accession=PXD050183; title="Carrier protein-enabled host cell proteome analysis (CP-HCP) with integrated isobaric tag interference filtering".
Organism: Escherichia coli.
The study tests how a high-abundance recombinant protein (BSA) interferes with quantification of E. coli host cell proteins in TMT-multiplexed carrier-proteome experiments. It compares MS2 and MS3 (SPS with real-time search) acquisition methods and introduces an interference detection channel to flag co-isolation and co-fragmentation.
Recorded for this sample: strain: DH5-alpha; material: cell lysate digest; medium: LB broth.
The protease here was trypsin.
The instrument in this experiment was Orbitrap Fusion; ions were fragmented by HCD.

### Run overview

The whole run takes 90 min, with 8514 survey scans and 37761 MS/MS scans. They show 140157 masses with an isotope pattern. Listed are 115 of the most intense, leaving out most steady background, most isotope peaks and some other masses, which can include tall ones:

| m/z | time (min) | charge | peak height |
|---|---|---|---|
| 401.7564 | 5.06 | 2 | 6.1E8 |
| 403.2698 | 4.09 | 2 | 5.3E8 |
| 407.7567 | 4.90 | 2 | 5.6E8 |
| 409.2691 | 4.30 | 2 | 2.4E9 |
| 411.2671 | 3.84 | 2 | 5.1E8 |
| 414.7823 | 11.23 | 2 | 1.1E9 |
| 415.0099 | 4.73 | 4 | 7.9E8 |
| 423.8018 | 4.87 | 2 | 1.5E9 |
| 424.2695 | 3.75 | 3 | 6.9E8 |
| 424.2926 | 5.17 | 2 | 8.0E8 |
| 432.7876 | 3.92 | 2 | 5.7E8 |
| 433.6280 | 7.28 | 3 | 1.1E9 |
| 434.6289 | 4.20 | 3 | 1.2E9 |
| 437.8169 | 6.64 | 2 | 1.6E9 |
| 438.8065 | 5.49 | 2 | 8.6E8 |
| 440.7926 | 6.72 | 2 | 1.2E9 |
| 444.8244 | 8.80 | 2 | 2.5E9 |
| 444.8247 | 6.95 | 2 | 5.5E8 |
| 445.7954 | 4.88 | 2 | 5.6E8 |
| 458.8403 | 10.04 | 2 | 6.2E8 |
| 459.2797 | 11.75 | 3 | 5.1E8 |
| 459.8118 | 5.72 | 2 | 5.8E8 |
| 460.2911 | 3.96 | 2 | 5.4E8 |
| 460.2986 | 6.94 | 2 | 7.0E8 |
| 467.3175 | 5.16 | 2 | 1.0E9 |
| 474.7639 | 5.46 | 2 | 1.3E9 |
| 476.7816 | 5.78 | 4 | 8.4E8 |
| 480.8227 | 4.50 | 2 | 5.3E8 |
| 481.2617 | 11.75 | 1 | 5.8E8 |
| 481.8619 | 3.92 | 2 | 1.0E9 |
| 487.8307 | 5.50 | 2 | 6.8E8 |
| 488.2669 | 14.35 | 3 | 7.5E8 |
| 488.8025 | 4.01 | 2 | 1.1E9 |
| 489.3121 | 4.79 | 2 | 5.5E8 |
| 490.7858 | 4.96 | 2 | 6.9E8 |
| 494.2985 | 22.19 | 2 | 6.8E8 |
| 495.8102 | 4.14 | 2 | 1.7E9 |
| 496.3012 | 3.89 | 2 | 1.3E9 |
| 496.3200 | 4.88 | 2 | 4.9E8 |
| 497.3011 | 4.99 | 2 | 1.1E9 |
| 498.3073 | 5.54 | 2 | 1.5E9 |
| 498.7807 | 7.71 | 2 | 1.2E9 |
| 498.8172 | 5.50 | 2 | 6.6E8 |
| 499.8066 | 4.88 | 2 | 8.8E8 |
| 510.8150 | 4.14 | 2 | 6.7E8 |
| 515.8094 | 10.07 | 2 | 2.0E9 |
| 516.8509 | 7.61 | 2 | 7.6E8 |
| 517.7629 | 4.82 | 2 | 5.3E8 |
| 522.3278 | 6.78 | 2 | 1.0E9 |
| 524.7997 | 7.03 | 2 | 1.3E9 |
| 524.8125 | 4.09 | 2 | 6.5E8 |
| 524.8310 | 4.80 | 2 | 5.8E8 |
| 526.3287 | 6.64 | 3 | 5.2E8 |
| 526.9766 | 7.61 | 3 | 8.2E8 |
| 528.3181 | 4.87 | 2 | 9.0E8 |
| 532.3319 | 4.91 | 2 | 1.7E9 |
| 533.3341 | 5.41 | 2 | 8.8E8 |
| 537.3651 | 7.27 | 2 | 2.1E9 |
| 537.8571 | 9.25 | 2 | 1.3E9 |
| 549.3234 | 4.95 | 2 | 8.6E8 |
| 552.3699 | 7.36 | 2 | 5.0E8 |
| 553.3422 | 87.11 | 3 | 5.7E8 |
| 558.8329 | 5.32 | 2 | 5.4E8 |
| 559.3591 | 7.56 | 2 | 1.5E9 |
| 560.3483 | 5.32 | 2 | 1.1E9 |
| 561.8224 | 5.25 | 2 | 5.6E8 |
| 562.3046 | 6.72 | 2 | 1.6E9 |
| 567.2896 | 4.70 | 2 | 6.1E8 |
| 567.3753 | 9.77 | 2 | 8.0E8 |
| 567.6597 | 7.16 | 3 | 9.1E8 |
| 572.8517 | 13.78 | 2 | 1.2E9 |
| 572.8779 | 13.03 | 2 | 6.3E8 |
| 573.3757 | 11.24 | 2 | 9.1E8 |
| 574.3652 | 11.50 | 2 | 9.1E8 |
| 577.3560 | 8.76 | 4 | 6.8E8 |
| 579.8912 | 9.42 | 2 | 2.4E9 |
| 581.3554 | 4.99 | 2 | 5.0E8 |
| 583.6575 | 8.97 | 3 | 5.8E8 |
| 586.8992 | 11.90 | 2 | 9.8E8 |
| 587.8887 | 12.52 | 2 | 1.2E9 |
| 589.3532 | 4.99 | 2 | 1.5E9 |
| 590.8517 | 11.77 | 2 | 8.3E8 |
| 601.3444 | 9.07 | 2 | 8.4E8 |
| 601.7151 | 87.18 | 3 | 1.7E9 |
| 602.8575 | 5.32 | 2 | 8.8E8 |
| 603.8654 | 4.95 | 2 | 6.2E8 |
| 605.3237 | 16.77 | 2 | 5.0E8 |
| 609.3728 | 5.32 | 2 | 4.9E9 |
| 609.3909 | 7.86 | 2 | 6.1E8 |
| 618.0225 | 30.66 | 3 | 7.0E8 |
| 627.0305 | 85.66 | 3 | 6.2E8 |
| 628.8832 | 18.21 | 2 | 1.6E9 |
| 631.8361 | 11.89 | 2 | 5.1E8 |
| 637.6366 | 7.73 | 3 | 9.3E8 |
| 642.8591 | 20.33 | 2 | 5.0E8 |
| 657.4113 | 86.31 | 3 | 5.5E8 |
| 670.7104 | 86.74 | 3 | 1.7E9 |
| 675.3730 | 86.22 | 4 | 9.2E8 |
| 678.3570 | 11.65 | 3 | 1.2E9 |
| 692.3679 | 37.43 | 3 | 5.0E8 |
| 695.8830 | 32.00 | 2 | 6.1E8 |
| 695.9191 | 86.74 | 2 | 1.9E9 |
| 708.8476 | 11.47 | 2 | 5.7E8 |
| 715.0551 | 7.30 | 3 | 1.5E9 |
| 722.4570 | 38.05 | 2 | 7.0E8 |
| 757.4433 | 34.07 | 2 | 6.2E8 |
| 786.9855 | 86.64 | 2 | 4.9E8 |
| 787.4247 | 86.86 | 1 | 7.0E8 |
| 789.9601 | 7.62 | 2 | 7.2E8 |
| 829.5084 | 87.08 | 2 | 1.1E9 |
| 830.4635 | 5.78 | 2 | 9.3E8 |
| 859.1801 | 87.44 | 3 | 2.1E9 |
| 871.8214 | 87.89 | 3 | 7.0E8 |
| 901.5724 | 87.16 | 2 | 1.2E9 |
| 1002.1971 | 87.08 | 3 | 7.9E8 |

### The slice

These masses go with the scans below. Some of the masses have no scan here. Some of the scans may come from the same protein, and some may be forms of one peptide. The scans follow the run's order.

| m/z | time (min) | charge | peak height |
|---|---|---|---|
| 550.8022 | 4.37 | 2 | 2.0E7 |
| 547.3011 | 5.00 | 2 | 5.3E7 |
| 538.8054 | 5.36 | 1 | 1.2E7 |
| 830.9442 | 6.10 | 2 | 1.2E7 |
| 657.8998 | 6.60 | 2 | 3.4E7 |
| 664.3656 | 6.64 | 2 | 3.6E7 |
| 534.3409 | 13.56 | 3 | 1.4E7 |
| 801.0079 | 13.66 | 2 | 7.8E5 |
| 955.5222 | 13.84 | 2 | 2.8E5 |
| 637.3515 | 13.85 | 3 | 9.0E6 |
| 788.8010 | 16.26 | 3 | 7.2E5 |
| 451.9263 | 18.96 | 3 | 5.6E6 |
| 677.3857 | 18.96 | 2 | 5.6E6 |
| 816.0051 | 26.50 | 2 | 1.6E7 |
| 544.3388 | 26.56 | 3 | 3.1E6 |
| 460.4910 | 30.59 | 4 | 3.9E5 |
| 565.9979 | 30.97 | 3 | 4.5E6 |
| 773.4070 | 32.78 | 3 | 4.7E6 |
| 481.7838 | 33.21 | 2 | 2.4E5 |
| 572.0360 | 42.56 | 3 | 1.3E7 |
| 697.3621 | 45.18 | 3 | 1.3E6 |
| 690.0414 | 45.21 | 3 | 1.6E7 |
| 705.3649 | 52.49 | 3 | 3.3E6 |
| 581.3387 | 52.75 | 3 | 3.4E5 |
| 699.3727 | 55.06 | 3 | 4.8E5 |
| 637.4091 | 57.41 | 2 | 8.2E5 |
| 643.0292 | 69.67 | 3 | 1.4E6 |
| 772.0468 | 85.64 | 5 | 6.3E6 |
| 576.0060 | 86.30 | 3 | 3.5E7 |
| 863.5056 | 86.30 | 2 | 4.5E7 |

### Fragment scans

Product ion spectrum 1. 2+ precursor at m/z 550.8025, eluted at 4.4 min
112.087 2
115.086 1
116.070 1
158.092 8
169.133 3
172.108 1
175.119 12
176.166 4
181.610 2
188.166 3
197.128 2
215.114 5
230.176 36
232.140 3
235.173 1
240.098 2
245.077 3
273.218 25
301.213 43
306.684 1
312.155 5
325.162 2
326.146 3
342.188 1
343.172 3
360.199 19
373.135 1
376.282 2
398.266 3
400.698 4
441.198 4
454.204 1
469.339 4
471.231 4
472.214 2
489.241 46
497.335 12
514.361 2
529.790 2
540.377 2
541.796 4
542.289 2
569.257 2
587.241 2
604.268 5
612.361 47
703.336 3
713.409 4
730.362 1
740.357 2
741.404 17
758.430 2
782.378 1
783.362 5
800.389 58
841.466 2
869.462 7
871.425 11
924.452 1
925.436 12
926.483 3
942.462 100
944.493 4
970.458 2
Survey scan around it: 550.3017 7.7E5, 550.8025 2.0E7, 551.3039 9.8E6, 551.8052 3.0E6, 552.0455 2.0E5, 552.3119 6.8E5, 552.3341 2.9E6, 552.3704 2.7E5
Leading candidate: [TMT6plex]-APVDEQGR - firm
Identified fragments: y1 = 175.119, y2 = 232.140, y3 = 360.199, y4 = 489.241, y5 = 604.268, y6 = 703.336, y7 = 800.389, y7^2 = 400.698, b4 = 612.361, b5 = 741.404, b6 = 869.462, b7 = 926.483, y1-NH3 = 158.092, y2-NH3 = 215.114, y3-H2O = 342.188, y3-NH3 = 343.172, y4-H2O = 471.231, y4-NH3 = 472.214, y5-NH3 = 587.241, y7-H2O = 782.378, y7-NH3 = 783.362, a6 = 841.466, p-H2O^2 = 541.796, p-NH3^2 = 542.289, internal-PV-CO = 169.133, internal-PV = 197.128, internal-DE = 245.077, internal-PVD = 312.155, internal-DEQ = 373.135, internal-PVDE = 441.198, internal-PVDEQ = 569.257, imm. R-NH3 = 112.087

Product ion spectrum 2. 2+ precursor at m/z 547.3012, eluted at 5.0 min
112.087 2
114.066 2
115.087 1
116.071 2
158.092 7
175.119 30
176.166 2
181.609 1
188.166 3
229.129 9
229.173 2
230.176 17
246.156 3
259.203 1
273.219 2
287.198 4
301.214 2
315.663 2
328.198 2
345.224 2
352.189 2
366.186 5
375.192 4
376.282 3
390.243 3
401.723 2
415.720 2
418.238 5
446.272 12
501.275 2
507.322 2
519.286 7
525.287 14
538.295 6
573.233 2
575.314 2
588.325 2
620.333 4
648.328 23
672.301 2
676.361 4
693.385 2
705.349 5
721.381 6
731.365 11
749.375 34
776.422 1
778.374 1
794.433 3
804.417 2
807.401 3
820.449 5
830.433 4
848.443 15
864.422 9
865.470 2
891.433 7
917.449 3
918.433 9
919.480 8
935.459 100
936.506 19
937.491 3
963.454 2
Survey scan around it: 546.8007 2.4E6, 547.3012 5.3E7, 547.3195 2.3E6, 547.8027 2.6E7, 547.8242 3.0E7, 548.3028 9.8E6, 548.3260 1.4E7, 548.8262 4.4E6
Leading candidate: [TMT6plex]-GMTETVAR - firm
Identified fragments: y1 = 175.119, y2 = 246.156, y3 = 345.224, y4 = 446.272, y5 = 575.314, y6 = 676.361, y7 = 807.401, b3 = 519.286, b4 = 648.328, b5 = 749.375, b6 = 848.443, b7 = 919.480, y1-NH3 = 158.092, y2-NH3 = 229.129, y3-NH3 = 328.198, b3-H2O = 501.275, b5-H2O = 731.365, b6-H2O = 830.433, a6 = 820.449, p-H2O^2 = 538.295, imm. R-NH3 = 112.087

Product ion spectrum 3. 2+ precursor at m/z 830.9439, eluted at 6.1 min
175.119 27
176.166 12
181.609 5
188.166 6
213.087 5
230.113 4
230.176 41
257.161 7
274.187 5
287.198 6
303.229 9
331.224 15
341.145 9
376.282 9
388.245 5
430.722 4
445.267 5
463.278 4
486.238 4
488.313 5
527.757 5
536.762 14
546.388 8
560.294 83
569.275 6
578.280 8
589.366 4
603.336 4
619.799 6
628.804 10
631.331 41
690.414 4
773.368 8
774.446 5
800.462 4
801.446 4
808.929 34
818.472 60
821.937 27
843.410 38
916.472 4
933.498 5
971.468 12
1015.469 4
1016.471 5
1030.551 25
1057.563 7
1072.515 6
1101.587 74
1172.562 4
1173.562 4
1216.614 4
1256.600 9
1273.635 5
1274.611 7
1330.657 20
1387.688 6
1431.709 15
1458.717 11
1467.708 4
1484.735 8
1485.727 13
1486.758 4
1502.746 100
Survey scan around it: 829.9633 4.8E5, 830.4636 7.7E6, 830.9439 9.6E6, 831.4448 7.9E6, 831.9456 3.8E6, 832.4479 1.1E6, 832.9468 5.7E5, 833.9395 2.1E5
Leading candidate: [TMT6plex]-TGGDAPDQTTTIVR - firm
Identified fragments: y1 = 175.119, y2 = 274.187, y4 = 488.313, y5 = 589.366, y6 = 690.414, y7 = 818.472, y8 = 933.498, y9 = 1030.551, y10 = 1101.587, y11 = 1216.614, y12 = 1273.635, y13 = 1330.657, b4 = 560.294, b5 = 631.331, b7 = 843.410, b8 = 971.468, b9 = 1072.515, b10 = 1173.562, b11 = 1274.611, b12 = 1387.688, b13 = 1486.758, y2-NH3 = 257.161, y7-H2O = 800.462, y7-NH3 = 801.446, y8-NH3 = 916.472, y12-NH3^2 = 628.804, b11-H2O = 1256.600, p-H2O^2 = 821.937, internal-PD = 213.087, internal-QT = 230.113, internal-PDQ = 341.145

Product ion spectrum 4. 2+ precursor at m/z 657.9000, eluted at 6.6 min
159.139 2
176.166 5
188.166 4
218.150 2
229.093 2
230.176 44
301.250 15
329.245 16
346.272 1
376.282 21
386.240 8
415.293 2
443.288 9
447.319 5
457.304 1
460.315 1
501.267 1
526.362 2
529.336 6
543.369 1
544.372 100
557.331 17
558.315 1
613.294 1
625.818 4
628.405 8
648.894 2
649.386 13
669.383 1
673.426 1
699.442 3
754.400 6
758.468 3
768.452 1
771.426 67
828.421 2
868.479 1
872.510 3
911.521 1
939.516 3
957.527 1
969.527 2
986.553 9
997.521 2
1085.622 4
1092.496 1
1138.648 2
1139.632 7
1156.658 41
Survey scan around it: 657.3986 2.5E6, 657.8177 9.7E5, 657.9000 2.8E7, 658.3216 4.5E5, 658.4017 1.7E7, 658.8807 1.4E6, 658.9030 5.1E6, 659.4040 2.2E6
Leading candidate: [TMT6plex]-VNNVDPAK[TMT6plex] - firm
Identified fragments: y1 = 376.282, y2 = 447.319, y3 = 544.372, y5 = 758.468, y6 = 872.510, y7 = 986.553, b1 = 329.245, b2 = 443.288, b3 = 557.331, b5 = 771.426, b6 = 868.479, b7 = 939.516, y3-H2O = 526.362, y7-NH3 = 969.527, b5-NH3 = 754.400, a1 = 301.250, a2 = 415.293, a3 = 529.336, a7 = 911.521, p-H2O^2 = 648.894, p-NH3^2 = 649.386, internal-NN = 229.093

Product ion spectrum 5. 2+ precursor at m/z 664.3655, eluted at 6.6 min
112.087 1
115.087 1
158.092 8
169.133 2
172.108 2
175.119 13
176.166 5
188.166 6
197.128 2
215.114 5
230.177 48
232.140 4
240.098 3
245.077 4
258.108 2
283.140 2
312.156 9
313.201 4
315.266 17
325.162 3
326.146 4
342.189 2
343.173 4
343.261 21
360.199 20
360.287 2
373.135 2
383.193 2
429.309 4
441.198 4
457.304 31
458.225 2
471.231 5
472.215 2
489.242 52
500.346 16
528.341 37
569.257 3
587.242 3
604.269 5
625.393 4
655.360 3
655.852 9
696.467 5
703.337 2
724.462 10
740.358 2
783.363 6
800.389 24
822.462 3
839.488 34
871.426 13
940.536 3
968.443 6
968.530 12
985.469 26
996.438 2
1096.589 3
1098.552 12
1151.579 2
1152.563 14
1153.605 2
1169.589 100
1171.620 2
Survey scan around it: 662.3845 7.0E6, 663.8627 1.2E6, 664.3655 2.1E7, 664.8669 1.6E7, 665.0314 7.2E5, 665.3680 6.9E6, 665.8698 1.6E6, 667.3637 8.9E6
Compared with scan 1, the neutral mass is about 227.13 Da heavier. Shared peaks include scan 1's y1, y2, y3, y4, y5, y6 and y7. Moved by the same mass: that scan's b4 to 839.488 (b6 here), b5 to 968.530 (b7 here), b6 to 1096.589 (b8 here), b7 to 1153.605 (b9 here).
Leading candidate: [TMT6plex]-LNAPVDEQGR - firm
Identified fragments: y1 = 175.119, y2 = 232.140, y3 = 360.199, y4 = 489.242, y5 = 604.269, y6 = 703.337, y7 = 800.389, y8 = 871.426, y9 = 985.469, b4 = 625.393, b5 = 724.462, b6 = 839.488, b7 = 968.530, b8 = 1096.589, b9 = 1153.605, y1-NH3 = 158.092, y2-NH3 = 215.114, y3-H2O = 342.189, y3-NH3 = 343.173, y4-H2O = 471.231, y4-NH3 = 472.215, y5-NH3 = 587.242, y7-NH3 = 783.363, y9-NH3 = 968.443, b6-NH3 = 822.462, a7 = 940.536, p-H2O^2 = 655.360, p-NH3^2 = 655.852, internal-PV-CO = 169.133, internal-PV = 197.128, internal-EQ-H2O = 240.098, internal-DE = 245.077, internal-EQ = 258.108, internal-NAP = 283.140, internal-PVD = 312.156, internal-DEQ = 373.135, internal-APVD = 383.193, internal-PVDE = 441.198, internal-PVDEQ = 569.257, imm. R-NH3 = 112.087

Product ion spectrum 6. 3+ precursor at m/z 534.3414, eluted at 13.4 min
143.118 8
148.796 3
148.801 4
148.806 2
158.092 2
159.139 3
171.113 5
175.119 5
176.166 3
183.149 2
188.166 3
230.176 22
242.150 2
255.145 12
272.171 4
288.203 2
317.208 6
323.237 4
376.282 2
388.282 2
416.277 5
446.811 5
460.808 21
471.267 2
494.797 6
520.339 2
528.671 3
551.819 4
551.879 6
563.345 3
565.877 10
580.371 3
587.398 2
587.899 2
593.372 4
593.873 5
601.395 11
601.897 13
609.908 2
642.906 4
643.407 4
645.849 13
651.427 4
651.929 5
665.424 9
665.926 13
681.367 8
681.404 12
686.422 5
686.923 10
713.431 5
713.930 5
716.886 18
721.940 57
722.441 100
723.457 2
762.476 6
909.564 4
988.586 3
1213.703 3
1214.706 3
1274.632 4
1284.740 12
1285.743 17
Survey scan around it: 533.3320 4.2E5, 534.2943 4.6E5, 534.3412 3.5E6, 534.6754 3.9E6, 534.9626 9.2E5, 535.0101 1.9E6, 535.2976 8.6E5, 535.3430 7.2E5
Leading candidate: [TMT6plex]-SVFK[TMT6plex]PIAQPR - firm
Identified fragments: y1 = 175.119, y2 = 272.171, y4 = 471.267, y6 = 681.404, y8^2 = 593.372, y9^2 = 642.906, b1 = 317.208, b2 = 416.277, b3 = 563.345, b4^2 = 460.808, b6^2 = 565.877, b7^2 = 601.395, b8^2 = 665.424, y1-NH3 = 158.092, y2-NH3 = 255.145, a2 = 388.282, p-NH3^3 = 528.671, y8^2 iso1 = 593.873, b7^2 iso1 = 601.897, y9^2 iso1 = 643.407, b8^2 iso1 = 665.926

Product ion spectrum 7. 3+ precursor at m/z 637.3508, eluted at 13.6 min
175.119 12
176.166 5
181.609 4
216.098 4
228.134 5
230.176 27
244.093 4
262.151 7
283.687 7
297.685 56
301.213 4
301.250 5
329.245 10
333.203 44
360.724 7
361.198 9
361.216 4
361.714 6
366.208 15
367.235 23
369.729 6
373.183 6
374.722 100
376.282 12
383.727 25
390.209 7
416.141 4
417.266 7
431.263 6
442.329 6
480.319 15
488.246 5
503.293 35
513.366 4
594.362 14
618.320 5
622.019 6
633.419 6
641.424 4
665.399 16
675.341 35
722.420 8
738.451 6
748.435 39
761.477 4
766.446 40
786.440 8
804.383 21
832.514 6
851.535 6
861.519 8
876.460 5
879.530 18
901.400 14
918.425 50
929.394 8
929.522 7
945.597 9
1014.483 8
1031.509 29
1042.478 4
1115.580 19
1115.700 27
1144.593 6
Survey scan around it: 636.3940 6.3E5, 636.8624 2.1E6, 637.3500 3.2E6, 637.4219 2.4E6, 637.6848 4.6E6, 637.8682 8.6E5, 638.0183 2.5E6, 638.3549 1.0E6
Leading candidate: [TMT6plex]-HLNATIINEGDINTR - firm
Identified fragments: y1 = 175.119, y3 = 390.209, y4 = 503.293, y5 = 618.320, y6 = 675.341, y7 = 804.383, y8 = 918.425, y9 = 1031.509, y10 = 1144.593, b1 = 367.235, b2 = 480.319, b3 = 594.362, b3^2 = 297.685, b4 = 665.399, b4^2 = 333.203, b5 = 766.446, b5^2 = 383.727, b6 = 879.530, y3-NH3 = 373.183, y8-NH3 = 901.400, y9-NH3 = 1014.483, b5-H2O = 748.435, b5-H2O^2 = 374.722, b6-H2O = 861.519, b6-H2O^2 = 431.263, a5 = 738.451, a6 = 851.535, internal-NT = 216.098, internal-LN = 228.134, internal-NE = 244.093, internal-NEGD = 416.141

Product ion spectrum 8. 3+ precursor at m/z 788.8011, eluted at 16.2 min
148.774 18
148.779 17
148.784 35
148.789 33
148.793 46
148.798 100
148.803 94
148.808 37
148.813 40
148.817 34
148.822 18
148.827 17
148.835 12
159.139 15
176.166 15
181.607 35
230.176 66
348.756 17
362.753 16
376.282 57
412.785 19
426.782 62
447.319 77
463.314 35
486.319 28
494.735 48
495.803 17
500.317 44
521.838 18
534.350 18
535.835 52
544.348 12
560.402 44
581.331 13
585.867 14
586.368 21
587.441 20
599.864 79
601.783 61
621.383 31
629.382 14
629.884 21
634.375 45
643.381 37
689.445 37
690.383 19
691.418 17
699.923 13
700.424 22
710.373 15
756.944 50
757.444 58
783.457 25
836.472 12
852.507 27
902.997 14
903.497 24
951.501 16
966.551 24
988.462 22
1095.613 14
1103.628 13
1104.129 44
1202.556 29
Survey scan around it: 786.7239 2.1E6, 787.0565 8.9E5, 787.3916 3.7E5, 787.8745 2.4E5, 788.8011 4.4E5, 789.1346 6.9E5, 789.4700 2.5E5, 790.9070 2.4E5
Leading candidate: [TMT6plex]-K[TMT6plex]HQFAQSLNYEIAK[TMT6plex] - firm
Identified fragments: y1 = 376.282, y2 = 447.319, y3 = 560.402, y4 = 689.445, y5 = 852.507, y6 = 966.551, b1 = 587.441, b2^2 = 362.753, b3^2 = 426.782, b4^2 = 500.317, b5^2 = 535.835, b6^2 = 599.864, b7^2 = 643.381, b8^2 = 699.923, b9^2 = 756.944, b11^2 = 902.997, b7-H2O^2 = 634.375, b8-NH3^2 = 691.418, b9^2 iso1 = 757.444, b11^2 iso1 = 903.497

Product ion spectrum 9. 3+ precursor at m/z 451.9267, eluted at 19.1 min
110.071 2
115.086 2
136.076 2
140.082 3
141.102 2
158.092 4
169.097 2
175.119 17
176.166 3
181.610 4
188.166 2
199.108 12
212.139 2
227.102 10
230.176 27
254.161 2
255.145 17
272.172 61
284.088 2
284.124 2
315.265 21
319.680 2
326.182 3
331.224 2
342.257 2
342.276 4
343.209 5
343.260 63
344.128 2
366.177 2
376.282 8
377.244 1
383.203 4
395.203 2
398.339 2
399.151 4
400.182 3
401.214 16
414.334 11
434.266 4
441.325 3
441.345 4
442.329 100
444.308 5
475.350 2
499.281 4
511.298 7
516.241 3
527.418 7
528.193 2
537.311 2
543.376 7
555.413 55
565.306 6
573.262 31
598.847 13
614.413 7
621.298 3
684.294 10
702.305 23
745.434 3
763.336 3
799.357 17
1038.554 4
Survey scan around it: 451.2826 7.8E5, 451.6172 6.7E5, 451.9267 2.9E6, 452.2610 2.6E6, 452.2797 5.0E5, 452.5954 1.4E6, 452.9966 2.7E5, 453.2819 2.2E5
Leading candidate: [TMT6plex]-IVLPEGDEPR - firm
Identified fragments: y1 = 175.119, y2 = 272.172, y3 = 401.214, y4 = 516.241, y5 = 573.262, y6 = 702.305, y7 = 799.357, y7^2 = 400.182, y1-NH3 = 158.092, y2-H2O = 254.161, y2-NH3 = 255.145, y3-H2O = 383.203, y6-H2O = 684.294, internal-PE-CO = 199.108, internal-PE = 227.102, internal-PEG = 284.124, internal-PEGD = 399.151, internal-PEGDE = 528.193

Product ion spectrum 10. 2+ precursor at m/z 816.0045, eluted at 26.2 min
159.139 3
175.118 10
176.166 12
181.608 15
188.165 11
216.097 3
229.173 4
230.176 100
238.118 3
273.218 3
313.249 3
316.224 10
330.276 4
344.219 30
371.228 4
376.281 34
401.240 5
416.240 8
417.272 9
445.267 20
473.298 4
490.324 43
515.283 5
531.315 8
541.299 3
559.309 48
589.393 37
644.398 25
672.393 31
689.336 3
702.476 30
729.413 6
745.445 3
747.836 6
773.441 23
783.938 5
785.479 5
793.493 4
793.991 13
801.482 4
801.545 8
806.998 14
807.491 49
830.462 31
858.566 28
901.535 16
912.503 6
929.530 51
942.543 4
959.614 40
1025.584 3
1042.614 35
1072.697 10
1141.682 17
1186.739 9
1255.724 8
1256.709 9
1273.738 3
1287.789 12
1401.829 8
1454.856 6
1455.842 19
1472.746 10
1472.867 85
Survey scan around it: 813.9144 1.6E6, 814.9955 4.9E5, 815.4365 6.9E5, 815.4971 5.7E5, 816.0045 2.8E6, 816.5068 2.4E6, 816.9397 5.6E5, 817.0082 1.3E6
Leading candidate: [TMT6plex]-NTNITGVIVNK[TMT6plex] - firm
Identified fragments: y1 = 376.281, y2 = 490.324, y3 = 589.393, y4 = 702.476, y5 = 801.545, y6 = 858.566, y7 = 959.614, y8 = 1072.697, y9 = 1186.739, y10 = 1287.789, y10^2 = 644.398, b1 = 344.219, b2 = 445.267, b3 = 559.309, b4 = 672.393, b5 = 773.441, b6 = 830.462, b7 = 929.530, b8 = 1042.614, b9 = 1141.682, b10 = 1255.724, y2-NH3 = 473.298, b3-H2O = 541.299, b7-NH3 = 912.503, b8-NH3 = 1025.584, a1 = 316.224, a2 = 417.272, a3 = 531.315, a5 = 745.445, a7 = 901.535, p-H2O^2 = 806.998, p-NH3^2 = 807.491, internal-TN = 216.097, internal-ITGV = 371.228

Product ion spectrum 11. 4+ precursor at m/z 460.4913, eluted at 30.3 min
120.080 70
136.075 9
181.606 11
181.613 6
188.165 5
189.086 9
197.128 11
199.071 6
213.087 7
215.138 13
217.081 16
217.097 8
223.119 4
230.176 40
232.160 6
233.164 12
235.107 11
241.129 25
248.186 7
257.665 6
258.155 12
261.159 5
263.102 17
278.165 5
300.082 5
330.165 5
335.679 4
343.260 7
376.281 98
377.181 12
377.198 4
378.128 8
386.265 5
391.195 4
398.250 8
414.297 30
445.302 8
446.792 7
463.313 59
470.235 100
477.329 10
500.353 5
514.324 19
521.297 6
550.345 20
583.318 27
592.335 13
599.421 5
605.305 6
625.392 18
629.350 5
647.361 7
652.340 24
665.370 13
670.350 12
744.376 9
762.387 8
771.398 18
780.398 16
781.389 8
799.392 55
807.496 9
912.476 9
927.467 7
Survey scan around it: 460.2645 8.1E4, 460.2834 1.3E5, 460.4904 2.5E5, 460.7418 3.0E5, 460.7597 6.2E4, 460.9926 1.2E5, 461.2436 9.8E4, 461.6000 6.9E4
Leading candidate: TRPDLSEIFDDSSK[TMT6plex] - firm
Identified fragments: y1 = 376.281, y2 = 463.313, y2^2 = 232.160, y3 = 550.345, y4 = 665.370, y5 = 780.398, y6 = 927.467, b2 = 258.155, b4 = 470.235, b5 = 583.318, b6 = 670.350, b6^2 = 335.679, b7 = 799.392, b8 = 912.476, y2-H2O = 445.302, y4-H2O = 647.361, y5-H2O = 762.387, b2-NH3 = 241.129, b6-H2O = 652.340, b7-H2O = 781.389, b7-H2O^2 = 391.195, a7 = 771.398, internal-SE-CO = 189.086, internal-SE-H2O = 199.071, internal-PD = 213.087, internal-SE = 217.081, internal-IF-CO = 233.164, internal-FD-CO = 235.107, internal-IF = 261.159, internal-FD = 263.102, internal-LSE = 330.165, internal-FDD = 378.128, imm. F = 120.080

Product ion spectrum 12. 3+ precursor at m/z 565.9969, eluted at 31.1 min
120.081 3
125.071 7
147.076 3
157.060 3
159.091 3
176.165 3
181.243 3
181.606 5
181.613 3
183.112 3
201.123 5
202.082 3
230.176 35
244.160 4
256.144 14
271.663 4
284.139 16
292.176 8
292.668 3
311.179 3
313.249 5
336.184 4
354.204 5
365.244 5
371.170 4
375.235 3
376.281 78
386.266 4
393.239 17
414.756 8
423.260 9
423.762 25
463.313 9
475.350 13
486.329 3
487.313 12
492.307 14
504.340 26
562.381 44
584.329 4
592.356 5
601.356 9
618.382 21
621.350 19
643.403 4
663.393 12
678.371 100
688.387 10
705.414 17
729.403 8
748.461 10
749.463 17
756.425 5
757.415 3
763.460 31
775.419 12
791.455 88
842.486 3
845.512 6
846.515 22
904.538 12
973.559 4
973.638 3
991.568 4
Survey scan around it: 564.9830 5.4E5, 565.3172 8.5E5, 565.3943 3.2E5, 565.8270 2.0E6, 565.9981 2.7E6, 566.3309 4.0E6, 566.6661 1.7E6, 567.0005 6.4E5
Leading candidate: [TMT6plex]-YVEGLLSSNQK[TMT6plex] - firm
Identified fragments: y1 = 376.281, y2 = 504.340, y3 = 618.382, y4 = 705.414, b1 = 393.239, b2 = 492.307, b3 = 621.350, b4 = 678.371, b5 = 791.455, b6 = 904.538, b7 = 991.568, y2-H2O = 486.329, y2-NH3 = 487.313, y2-NH3^2 = 244.160, y3-NH3 = 601.356, y4-NH3 = 688.387, y5-NH3 = 775.419, b7-H2O = 973.559, a1 = 365.244, a5 = 763.460, internal-LS-H2O = 183.112, internal-LS = 201.123, internal-SN = 202.082

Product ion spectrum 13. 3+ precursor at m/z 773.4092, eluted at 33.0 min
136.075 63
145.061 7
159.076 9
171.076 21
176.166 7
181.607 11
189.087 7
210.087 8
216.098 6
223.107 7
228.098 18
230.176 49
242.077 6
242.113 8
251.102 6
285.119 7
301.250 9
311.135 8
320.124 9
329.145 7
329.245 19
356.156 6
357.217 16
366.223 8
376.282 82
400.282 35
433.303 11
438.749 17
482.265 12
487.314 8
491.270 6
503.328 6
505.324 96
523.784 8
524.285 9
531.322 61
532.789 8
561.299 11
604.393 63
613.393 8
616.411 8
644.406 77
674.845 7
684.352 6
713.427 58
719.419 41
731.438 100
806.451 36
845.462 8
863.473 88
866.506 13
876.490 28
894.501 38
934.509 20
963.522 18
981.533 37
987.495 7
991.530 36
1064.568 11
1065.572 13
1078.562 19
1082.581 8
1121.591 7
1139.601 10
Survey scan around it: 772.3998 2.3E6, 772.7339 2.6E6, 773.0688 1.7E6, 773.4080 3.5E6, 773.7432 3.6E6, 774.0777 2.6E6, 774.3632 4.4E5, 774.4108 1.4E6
Leading candidate: [TMT6plex]-VAMLSYSTGTSGAGSDVEK[TMT6plex] - firm
Identified fragments: y1 = 376.282, y2 = 505.324, y3 = 604.393, y4 = 719.419, y5 = 806.451, y6 = 863.473, y7 = 934.509, y8 = 991.530, y9 = 1078.562, b1 = 329.245, b2 = 400.282, b3 = 531.322, b4 = 644.406, b5 = 731.438, b6 = 894.501, b7 = 981.533, b8 = 1082.581, b9 = 1139.601, y2-H2O = 487.314, y6-H2O = 845.462, b5-H2O = 713.427, b6-H2O = 876.490, b7-H2O = 963.522, b8-H2O = 1064.568, b9-H2O = 1121.591, a1 = 301.250, a3 = 503.328, a4 = 616.411, a6 = 866.506, internal-SG = 145.061, internal-TG = 159.076, internal-ST-H2O = 171.076, internal-ST = 189.087, internal-SGA = 216.098, internal-SY-CO = 223.107, internal-SY = 251.102, imm. Y = 136.075, b8-H2O iso1 = 1065.572

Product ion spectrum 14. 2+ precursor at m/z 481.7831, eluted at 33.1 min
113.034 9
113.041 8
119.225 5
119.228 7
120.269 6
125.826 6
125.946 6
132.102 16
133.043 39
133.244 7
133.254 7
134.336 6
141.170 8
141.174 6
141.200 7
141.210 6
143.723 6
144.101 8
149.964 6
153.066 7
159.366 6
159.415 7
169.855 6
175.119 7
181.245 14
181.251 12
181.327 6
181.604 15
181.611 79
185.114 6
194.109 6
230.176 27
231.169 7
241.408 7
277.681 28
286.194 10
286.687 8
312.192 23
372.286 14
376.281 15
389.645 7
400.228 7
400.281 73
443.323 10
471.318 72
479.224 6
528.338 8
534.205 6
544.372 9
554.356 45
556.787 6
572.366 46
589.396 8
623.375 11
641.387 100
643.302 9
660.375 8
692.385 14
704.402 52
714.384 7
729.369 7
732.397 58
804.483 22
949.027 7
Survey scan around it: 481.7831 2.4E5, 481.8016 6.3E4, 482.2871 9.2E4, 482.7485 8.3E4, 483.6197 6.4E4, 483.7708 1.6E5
Leading candidate: [TMT6plex]-GIATC[Carbamidomethyl]VL - good
Identified fragments: y1 = 132.102, y2 = 231.169, b2 = 400.281, b3 = 471.318, b4 = 572.366, b5 = 732.397, b4-H2O = 554.356, b5-H2O = 714.384, a2 = 372.286, a3 = 443.323, a4 = 544.372, a5 = 704.402, imm. C(cam) = 133.043

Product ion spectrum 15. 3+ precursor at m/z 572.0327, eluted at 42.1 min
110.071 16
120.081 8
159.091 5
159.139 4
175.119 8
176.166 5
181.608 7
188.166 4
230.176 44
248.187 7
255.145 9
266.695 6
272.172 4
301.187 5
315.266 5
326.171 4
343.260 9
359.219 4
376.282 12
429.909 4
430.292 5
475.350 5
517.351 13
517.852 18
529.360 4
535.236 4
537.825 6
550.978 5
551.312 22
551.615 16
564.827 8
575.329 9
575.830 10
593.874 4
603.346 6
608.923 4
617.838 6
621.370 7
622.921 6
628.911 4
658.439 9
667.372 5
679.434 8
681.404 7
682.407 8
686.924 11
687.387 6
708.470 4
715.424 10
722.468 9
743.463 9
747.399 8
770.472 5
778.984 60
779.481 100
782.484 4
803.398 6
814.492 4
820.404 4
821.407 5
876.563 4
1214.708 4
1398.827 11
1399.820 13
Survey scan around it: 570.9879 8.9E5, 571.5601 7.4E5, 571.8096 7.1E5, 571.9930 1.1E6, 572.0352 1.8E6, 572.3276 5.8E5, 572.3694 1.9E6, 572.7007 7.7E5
Compared with scan 6, the neutral mass is about 113.07 Da heavier. The peaks in common include that scan's y1, y2 and y6. Shifted by that mass, divided by the ion's charge: that scan's b1 to 430.292 (b2 here), b2 to 529.360 (b3 here), b4^2 to 517.351 (b5^2 here).
Leading candidate: [TMT6plex]-LSVFK[TMT6plex]PIAQPR - good
Identified fragments: y1 = 175.119, y2 = 272.172, y6 = 681.404, b1 = 343.260, b2 = 430.292, b3 = 529.360, b5^2 = 517.351, b10^2 = 770.472, y2-NH3 = 255.145, a1 = 315.266, imm. F = 120.081

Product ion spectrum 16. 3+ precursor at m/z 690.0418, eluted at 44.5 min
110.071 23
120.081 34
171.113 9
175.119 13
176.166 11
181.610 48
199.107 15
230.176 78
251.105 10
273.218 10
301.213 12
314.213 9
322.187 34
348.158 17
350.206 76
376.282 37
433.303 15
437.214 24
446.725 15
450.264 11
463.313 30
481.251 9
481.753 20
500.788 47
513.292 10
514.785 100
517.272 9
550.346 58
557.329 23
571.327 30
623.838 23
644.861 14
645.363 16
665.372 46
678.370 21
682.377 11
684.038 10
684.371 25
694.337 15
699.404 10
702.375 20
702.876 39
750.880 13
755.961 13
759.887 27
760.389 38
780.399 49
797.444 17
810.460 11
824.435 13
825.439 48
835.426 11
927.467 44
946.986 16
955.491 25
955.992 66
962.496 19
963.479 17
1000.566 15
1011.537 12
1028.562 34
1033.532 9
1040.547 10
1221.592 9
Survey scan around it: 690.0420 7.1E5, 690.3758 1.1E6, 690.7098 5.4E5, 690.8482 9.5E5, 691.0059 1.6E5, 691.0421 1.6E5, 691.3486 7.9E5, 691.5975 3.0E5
Against scan 11, the neutral mass is about 229.17 Da heavier. Recurring here: scan 11's y1, y2, y3, y4, y5 and y6. Shifted by that mass, divided by the ion's charge: scan 11's b4 to 699.404, b6^2 to 450.264, b7 to 1028.562.
Leading candidate: [TMT6plex]-TRPDLSEIFDDSSK[TMT6plex] - firm
Identified fragments: y1 = 376.282, y2 = 463.313, y3 = 550.346, y4 = 665.372, y5 = 780.399, y6 = 927.467, y7 = 1040.547, b4 = 699.404, b4^2 = 350.206, b6^2 = 450.264, b7 = 1028.562, b7^2 = 514.785, b8^2 = 571.327, b9^2 = 644.861, b10^2 = 702.375, b11^2 = 759.887, b4-NH3 = 682.377, b7-NH3 = 1011.537, b11-H2O^2 = 750.880, a7 = 1000.566, p-H2O^3 = 684.038, p-NH3^3 = 684.371, imm. F = 120.081, b9^2 iso1 = 645.363, b11^2 iso1 = 760.389

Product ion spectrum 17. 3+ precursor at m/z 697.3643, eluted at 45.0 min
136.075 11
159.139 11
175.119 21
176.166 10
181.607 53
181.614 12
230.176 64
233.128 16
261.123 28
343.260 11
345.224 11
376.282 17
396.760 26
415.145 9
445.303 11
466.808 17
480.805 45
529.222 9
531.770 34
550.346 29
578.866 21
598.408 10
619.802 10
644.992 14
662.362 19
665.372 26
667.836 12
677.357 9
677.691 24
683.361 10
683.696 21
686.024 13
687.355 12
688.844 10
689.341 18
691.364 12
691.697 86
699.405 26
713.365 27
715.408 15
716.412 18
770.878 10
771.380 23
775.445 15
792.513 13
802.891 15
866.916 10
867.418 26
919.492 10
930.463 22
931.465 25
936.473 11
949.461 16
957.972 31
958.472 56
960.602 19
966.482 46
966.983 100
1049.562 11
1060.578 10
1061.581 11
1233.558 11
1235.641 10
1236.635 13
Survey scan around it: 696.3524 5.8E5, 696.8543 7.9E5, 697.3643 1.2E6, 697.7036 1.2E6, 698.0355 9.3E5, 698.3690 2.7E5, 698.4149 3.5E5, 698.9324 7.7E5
Leading candidate: none found

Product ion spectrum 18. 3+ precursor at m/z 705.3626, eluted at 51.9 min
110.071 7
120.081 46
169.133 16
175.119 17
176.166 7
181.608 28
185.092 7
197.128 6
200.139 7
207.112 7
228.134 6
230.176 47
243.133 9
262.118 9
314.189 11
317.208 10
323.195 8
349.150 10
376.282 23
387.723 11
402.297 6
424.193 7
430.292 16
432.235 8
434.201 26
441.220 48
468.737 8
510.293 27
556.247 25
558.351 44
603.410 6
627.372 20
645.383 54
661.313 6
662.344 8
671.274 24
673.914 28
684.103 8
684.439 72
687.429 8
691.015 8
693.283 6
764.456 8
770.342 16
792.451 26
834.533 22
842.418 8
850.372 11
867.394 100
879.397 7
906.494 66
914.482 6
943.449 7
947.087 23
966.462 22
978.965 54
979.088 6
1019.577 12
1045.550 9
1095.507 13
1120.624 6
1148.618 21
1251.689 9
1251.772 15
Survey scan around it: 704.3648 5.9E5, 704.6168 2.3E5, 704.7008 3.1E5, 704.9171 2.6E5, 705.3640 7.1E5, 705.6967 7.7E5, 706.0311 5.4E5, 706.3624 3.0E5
Leading candidate: [TMT6plex]-SLQSFNLEVPVDDHER - firm
Identified fragments: y1 = 175.119, y3 = 441.220, y4 = 556.247, y5 = 671.274, y6 = 770.342, y7 = 867.394, y7^2 = 434.201, y8 = 966.462, y9 = 1095.507, b1 = 317.208, b2 = 430.292, b3 = 558.351, b4 = 645.383, b5 = 792.451, b6 = 906.494, b7 = 1019.577, b8 = 1148.618, y3-NH3 = 424.193, y7-NH3 = 850.372, b4-H2O = 627.372, a2 = 402.297, a5 = 764.456, a8 = 1120.624, internal-VP-CO = 169.133, internal-VP = 197.128, internal-NL-CO = 200.139, internal-NL = 228.134, internal-LE = 243.133, internal-FN = 262.118, internal-SFN = 349.150, internal-PVDDHE = 693.283, imm. H = 110.071, imm. F = 120.081

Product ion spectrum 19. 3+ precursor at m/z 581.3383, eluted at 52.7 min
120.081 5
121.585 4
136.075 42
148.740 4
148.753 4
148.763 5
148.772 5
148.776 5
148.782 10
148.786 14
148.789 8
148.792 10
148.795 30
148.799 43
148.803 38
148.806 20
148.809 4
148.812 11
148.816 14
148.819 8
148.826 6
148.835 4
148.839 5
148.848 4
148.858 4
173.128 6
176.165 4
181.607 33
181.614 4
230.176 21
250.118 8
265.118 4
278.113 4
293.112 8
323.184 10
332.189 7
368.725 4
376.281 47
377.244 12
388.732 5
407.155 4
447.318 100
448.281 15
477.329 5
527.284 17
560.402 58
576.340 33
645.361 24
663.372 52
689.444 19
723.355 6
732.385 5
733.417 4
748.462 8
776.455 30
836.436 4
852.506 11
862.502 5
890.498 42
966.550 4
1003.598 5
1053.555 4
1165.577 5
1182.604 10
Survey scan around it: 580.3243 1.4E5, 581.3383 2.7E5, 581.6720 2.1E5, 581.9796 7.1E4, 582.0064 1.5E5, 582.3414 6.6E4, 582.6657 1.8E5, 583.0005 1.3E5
Against scan 8, the neutral mass is about 622.39 Da lighter. Recurring here: that scan's y1, y2, y3, y4, y5 and y6.
Leading candidate: [TMT6plex]-FAQSLNYEIAK[TMT6plex] - firm
Identified fragments: y1 = 376.281, y2 = 447.318, y3 = 560.402, y4 = 689.444, y5 = 852.506, y6 = 966.550, b1 = 377.244, b2 = 448.281, b3 = 576.340, b4 = 663.372, b5 = 776.455, b6 = 890.498, b7 = 1053.555, b8 = 1182.604, b4-H2O = 645.361, b8-NH3 = 1165.577, a5 = 748.462, a6 = 862.502, internal-NY-CO = 250.118, internal-NY = 278.113, imm. F = 120.081, imm. Y = 136.075

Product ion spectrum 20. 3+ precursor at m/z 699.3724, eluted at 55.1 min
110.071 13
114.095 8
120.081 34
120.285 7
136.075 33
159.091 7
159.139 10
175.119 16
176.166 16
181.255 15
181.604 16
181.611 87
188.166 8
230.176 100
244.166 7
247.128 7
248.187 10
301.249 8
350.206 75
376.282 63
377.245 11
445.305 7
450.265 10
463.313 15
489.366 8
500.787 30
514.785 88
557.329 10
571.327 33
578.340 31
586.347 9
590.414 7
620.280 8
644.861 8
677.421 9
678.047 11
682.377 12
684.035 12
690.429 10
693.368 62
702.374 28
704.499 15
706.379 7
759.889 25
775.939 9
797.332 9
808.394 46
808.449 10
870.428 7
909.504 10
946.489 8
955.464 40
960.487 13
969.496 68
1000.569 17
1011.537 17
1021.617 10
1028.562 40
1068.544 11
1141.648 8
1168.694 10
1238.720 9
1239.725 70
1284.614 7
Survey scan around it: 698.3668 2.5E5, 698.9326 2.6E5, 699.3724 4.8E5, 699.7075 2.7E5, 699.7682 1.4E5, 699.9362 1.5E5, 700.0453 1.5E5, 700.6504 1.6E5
Relative to scan 16, this peptide measures about 27.99 Da heavier. Recurring here: that scan's b7, b7^2, b8^2, b9^2, b10^2, b11^2, y1 and y2. Moved by the same mass: that scan's y3 to 578.340, y4 to 693.368, y5 to 808.394, y6 to 955.464, y7 to 1068.544.
Leading candidate: [TMT6plex]-TRPDLSEIFDDS[Formyl]SK[TMT6plex] - good
Identified fragments: y1 = 376.282, y2 = 463.313, y3 = 578.340, y4 = 693.368, y5 = 808.394, y6 = 955.464, y7 = 1068.544, y9 = 1284.614, b2^2 = 244.166, b4^2 = 350.206, b6^2 = 450.265, b7 = 1028.562, b7^2 = 514.785, b8 = 1141.648, b8^2 = 571.327, b9^2 = 644.861, b10^2 = 702.374, b11^2 = 759.889, y2-H2O = 445.305, b4-NH3 = 682.377, b7-NH3 = 1011.537, a7 = 1000.569, imm. F = 120.081

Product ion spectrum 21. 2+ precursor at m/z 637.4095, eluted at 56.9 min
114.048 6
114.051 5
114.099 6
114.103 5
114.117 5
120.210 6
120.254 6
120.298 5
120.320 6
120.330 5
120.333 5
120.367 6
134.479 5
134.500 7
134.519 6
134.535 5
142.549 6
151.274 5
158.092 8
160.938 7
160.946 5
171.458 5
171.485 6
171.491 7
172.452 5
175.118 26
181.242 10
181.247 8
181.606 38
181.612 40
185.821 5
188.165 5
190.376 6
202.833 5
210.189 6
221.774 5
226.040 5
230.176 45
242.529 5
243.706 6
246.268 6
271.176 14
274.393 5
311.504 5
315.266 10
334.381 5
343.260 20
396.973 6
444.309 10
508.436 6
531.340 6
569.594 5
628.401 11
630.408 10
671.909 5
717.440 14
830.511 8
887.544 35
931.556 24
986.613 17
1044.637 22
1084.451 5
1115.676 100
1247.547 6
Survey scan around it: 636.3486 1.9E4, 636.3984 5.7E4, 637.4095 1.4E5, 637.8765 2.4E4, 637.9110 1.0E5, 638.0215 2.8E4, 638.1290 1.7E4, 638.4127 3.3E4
Leading candidate: [TMT6plex]-LTSVSLGVIR - firm
Identified fragments: y1 = 175.118, y9 = 931.556, b1 = 343.260, b2 = 444.309, b3 = 531.340, b4 = 630.408, b5 = 717.440, b6 = 830.511, b7 = 887.544, b8 = 986.613, y1-NH3 = 158.092, y2-NH3 = 271.176, a1 = 315.266, p-H2O^2 = 628.401

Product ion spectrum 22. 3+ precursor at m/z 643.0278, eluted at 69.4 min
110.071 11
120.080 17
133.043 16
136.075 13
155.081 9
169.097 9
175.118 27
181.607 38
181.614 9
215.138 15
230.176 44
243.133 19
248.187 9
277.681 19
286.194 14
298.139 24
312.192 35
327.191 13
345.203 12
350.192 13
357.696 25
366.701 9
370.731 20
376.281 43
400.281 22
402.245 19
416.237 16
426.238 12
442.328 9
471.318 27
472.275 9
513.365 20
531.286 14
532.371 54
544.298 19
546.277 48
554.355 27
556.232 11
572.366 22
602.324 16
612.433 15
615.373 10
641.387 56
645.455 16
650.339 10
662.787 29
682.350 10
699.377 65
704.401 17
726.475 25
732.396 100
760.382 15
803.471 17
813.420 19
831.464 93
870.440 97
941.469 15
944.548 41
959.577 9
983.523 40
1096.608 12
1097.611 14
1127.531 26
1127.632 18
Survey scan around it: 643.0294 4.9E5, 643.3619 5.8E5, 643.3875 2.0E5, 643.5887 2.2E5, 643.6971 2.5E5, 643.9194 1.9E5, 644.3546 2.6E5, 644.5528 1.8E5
Leading candidate: [TMT6plex]-GIATC[Carbamidomethyl]VLLGNPAEINR - firm
Identified fragments: y1 = 175.118, y3 = 402.245, y4 = 531.286, y5 = 602.324, y6 = 699.377, y6^2 = 350.192, y7 = 813.420, y8 = 870.440, y9 = 983.523, y10 = 1096.608, b5 = 732.396, b6 = 831.464, b7 = 944.548, y6-NH3 = 682.350, internal-PA = 169.097, internal-EI-CO = 215.138, internal-EI = 243.133, internal-PAE = 298.139, imm. C(cam) = 133.043, y10 iso1 = 1097.611

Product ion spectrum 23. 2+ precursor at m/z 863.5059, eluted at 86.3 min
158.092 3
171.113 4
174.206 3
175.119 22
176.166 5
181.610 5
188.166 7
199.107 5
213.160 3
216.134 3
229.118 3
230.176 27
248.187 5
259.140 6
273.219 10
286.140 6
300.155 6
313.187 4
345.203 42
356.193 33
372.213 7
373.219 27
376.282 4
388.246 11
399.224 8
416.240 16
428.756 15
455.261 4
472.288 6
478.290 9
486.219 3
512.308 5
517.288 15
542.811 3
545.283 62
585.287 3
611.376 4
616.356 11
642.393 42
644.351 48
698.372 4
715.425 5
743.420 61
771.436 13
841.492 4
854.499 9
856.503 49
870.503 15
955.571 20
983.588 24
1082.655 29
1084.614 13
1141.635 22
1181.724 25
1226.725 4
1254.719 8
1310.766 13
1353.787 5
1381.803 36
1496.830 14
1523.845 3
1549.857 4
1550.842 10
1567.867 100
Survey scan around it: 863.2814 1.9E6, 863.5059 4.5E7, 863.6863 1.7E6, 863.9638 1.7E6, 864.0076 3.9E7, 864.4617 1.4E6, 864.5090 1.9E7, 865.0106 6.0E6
Leading candidate: [TMT6plex]-DAEVVLVEGLVPTR - firm
Identified fragments: y1 = 175.119, y3 = 373.219, y4 = 472.288, y6 = 642.393, y7 = 771.436, y8 = 870.503, y9 = 983.588, y10 = 1082.655, y11 = 1181.724, y12 = 1310.766, y13 = 1381.803, b1 = 345.203, b2 = 416.240, b3 = 545.283, b4 = 644.351, b5 = 743.420, b6 = 856.503, b7 = 955.571, b8 = 1084.614, b9 = 1141.635, b10 = 1254.719, b11 = 1353.787, y1-NH3 = 158.092, y2-NH3 = 259.140, y3-NH3 = 356.193, y4-NH3 = 455.261, a2 = 388.246, a3 = 517.288, a5 = 715.425, a10 = 1226.725, p-H2O^2 = 854.499, internal-GL = 171.113, internal-PT = 199.107, internal-VL = 213.160, internal-EV = 229.118, internal-VEG = 286.140, internal-AEV = 300.155, internal-AEVV = 399.224

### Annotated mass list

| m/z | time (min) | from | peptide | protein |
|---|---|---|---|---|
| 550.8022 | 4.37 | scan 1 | [TMT6plex]-APVDEQGR | pta |
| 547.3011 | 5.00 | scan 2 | [TMT6plex]-GMTETVAR | pta |
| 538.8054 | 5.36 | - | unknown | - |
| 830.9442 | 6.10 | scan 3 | [TMT6plex]-TGGDAPDQTTTIVR | pta |
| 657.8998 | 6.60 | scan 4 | [TMT6plex]-VNNVDPAK[TMT6plex] | pta |
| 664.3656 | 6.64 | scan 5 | [TMT6plex]-LNAPVDEQGR | pta |
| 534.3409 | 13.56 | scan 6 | [TMT6plex]-SVFK[TMT6plex]PIAQPR | pta |
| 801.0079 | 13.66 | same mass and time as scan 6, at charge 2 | [TMT6plex]-SVFK[TMT6plex]PIAQPR | pta |
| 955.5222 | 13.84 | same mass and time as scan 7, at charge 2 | [TMT6plex]-HLNATIINEGDINTR | pta |
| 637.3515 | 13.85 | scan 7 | [TMT6plex]-HLNATIINEGDINTR | pta |
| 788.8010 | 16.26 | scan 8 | [TMT6plex]-K[TMT6plex]HQFAQSLNYEIAK[TMT6plex] | pta |
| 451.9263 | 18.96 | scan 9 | [TMT6plex]-IVLPEGDEPR | pta |
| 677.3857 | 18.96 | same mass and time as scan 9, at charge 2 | [TMT6plex]-IVLPEGDEPR | pta |
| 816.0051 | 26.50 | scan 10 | [TMT6plex]-NTNITGVIVNK[TMT6plex] | pta |
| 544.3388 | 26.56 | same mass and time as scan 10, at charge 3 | [TMT6plex]-NTNITGVIVNK[TMT6plex] | pta |
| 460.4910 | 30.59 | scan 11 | TRPDLSEIFDDSSK[TMT6plex] | pta |
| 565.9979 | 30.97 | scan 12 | [TMT6plex]-YVEGLLSSNQK[TMT6plex] | pta |
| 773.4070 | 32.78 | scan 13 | [TMT6plex]-VAMLSYSTGTSGAGSDVEK[TMT6plex] | pta |
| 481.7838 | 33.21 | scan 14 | [TMT6plex]-GIATC[Carbamidomethyl]VL | pta |
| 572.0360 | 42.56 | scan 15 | [TMT6plex]-LSVFK[TMT6plex]PIAQPR | pta |
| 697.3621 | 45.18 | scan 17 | unknown | - |
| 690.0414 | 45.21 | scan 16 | [TMT6plex]-TRPDLSEIFDDSSK[TMT6plex] | pta |
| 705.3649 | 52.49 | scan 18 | [TMT6plex]-SLQSFNLEVPVDDHER | pta |
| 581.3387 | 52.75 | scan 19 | [TMT6plex]-FAQSLNYEIAK[TMT6plex] | pta |
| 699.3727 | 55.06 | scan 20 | [TMT6plex]-TRPDLSEIFDDS[Formyl]SK[TMT6plex] | pta |
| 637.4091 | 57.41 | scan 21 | [TMT6plex]-LTSVSLGVIR | pta |
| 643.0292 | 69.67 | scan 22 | [TMT6plex]-GIATC[Carbamidomethyl]VLLGNPAEINR | pta |
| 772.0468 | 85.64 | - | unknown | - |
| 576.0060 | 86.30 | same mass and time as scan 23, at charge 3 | [TMT6plex]-DAEVVLVEGLVPTR | pta |
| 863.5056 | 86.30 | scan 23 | [TMT6plex]-DAEVVLVEGLVPTR | pta |

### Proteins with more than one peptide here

- Scans 1, 2, 3, 4, 5, 6, 7, 8, 9, 10, 11, 12, 13, 14, 15, 16, 18, 19, 20, 21, 22 and 23: 20 peptides of Phosphate acetyltransferase (pta, P0A9M8). These scans cover residues 16-25, 34-58, 74-84, 101-128, 164-198, 201-208, 238-252, 342-357, 407-416, 428-443, 480-487 and 586-604 of its 714 residues.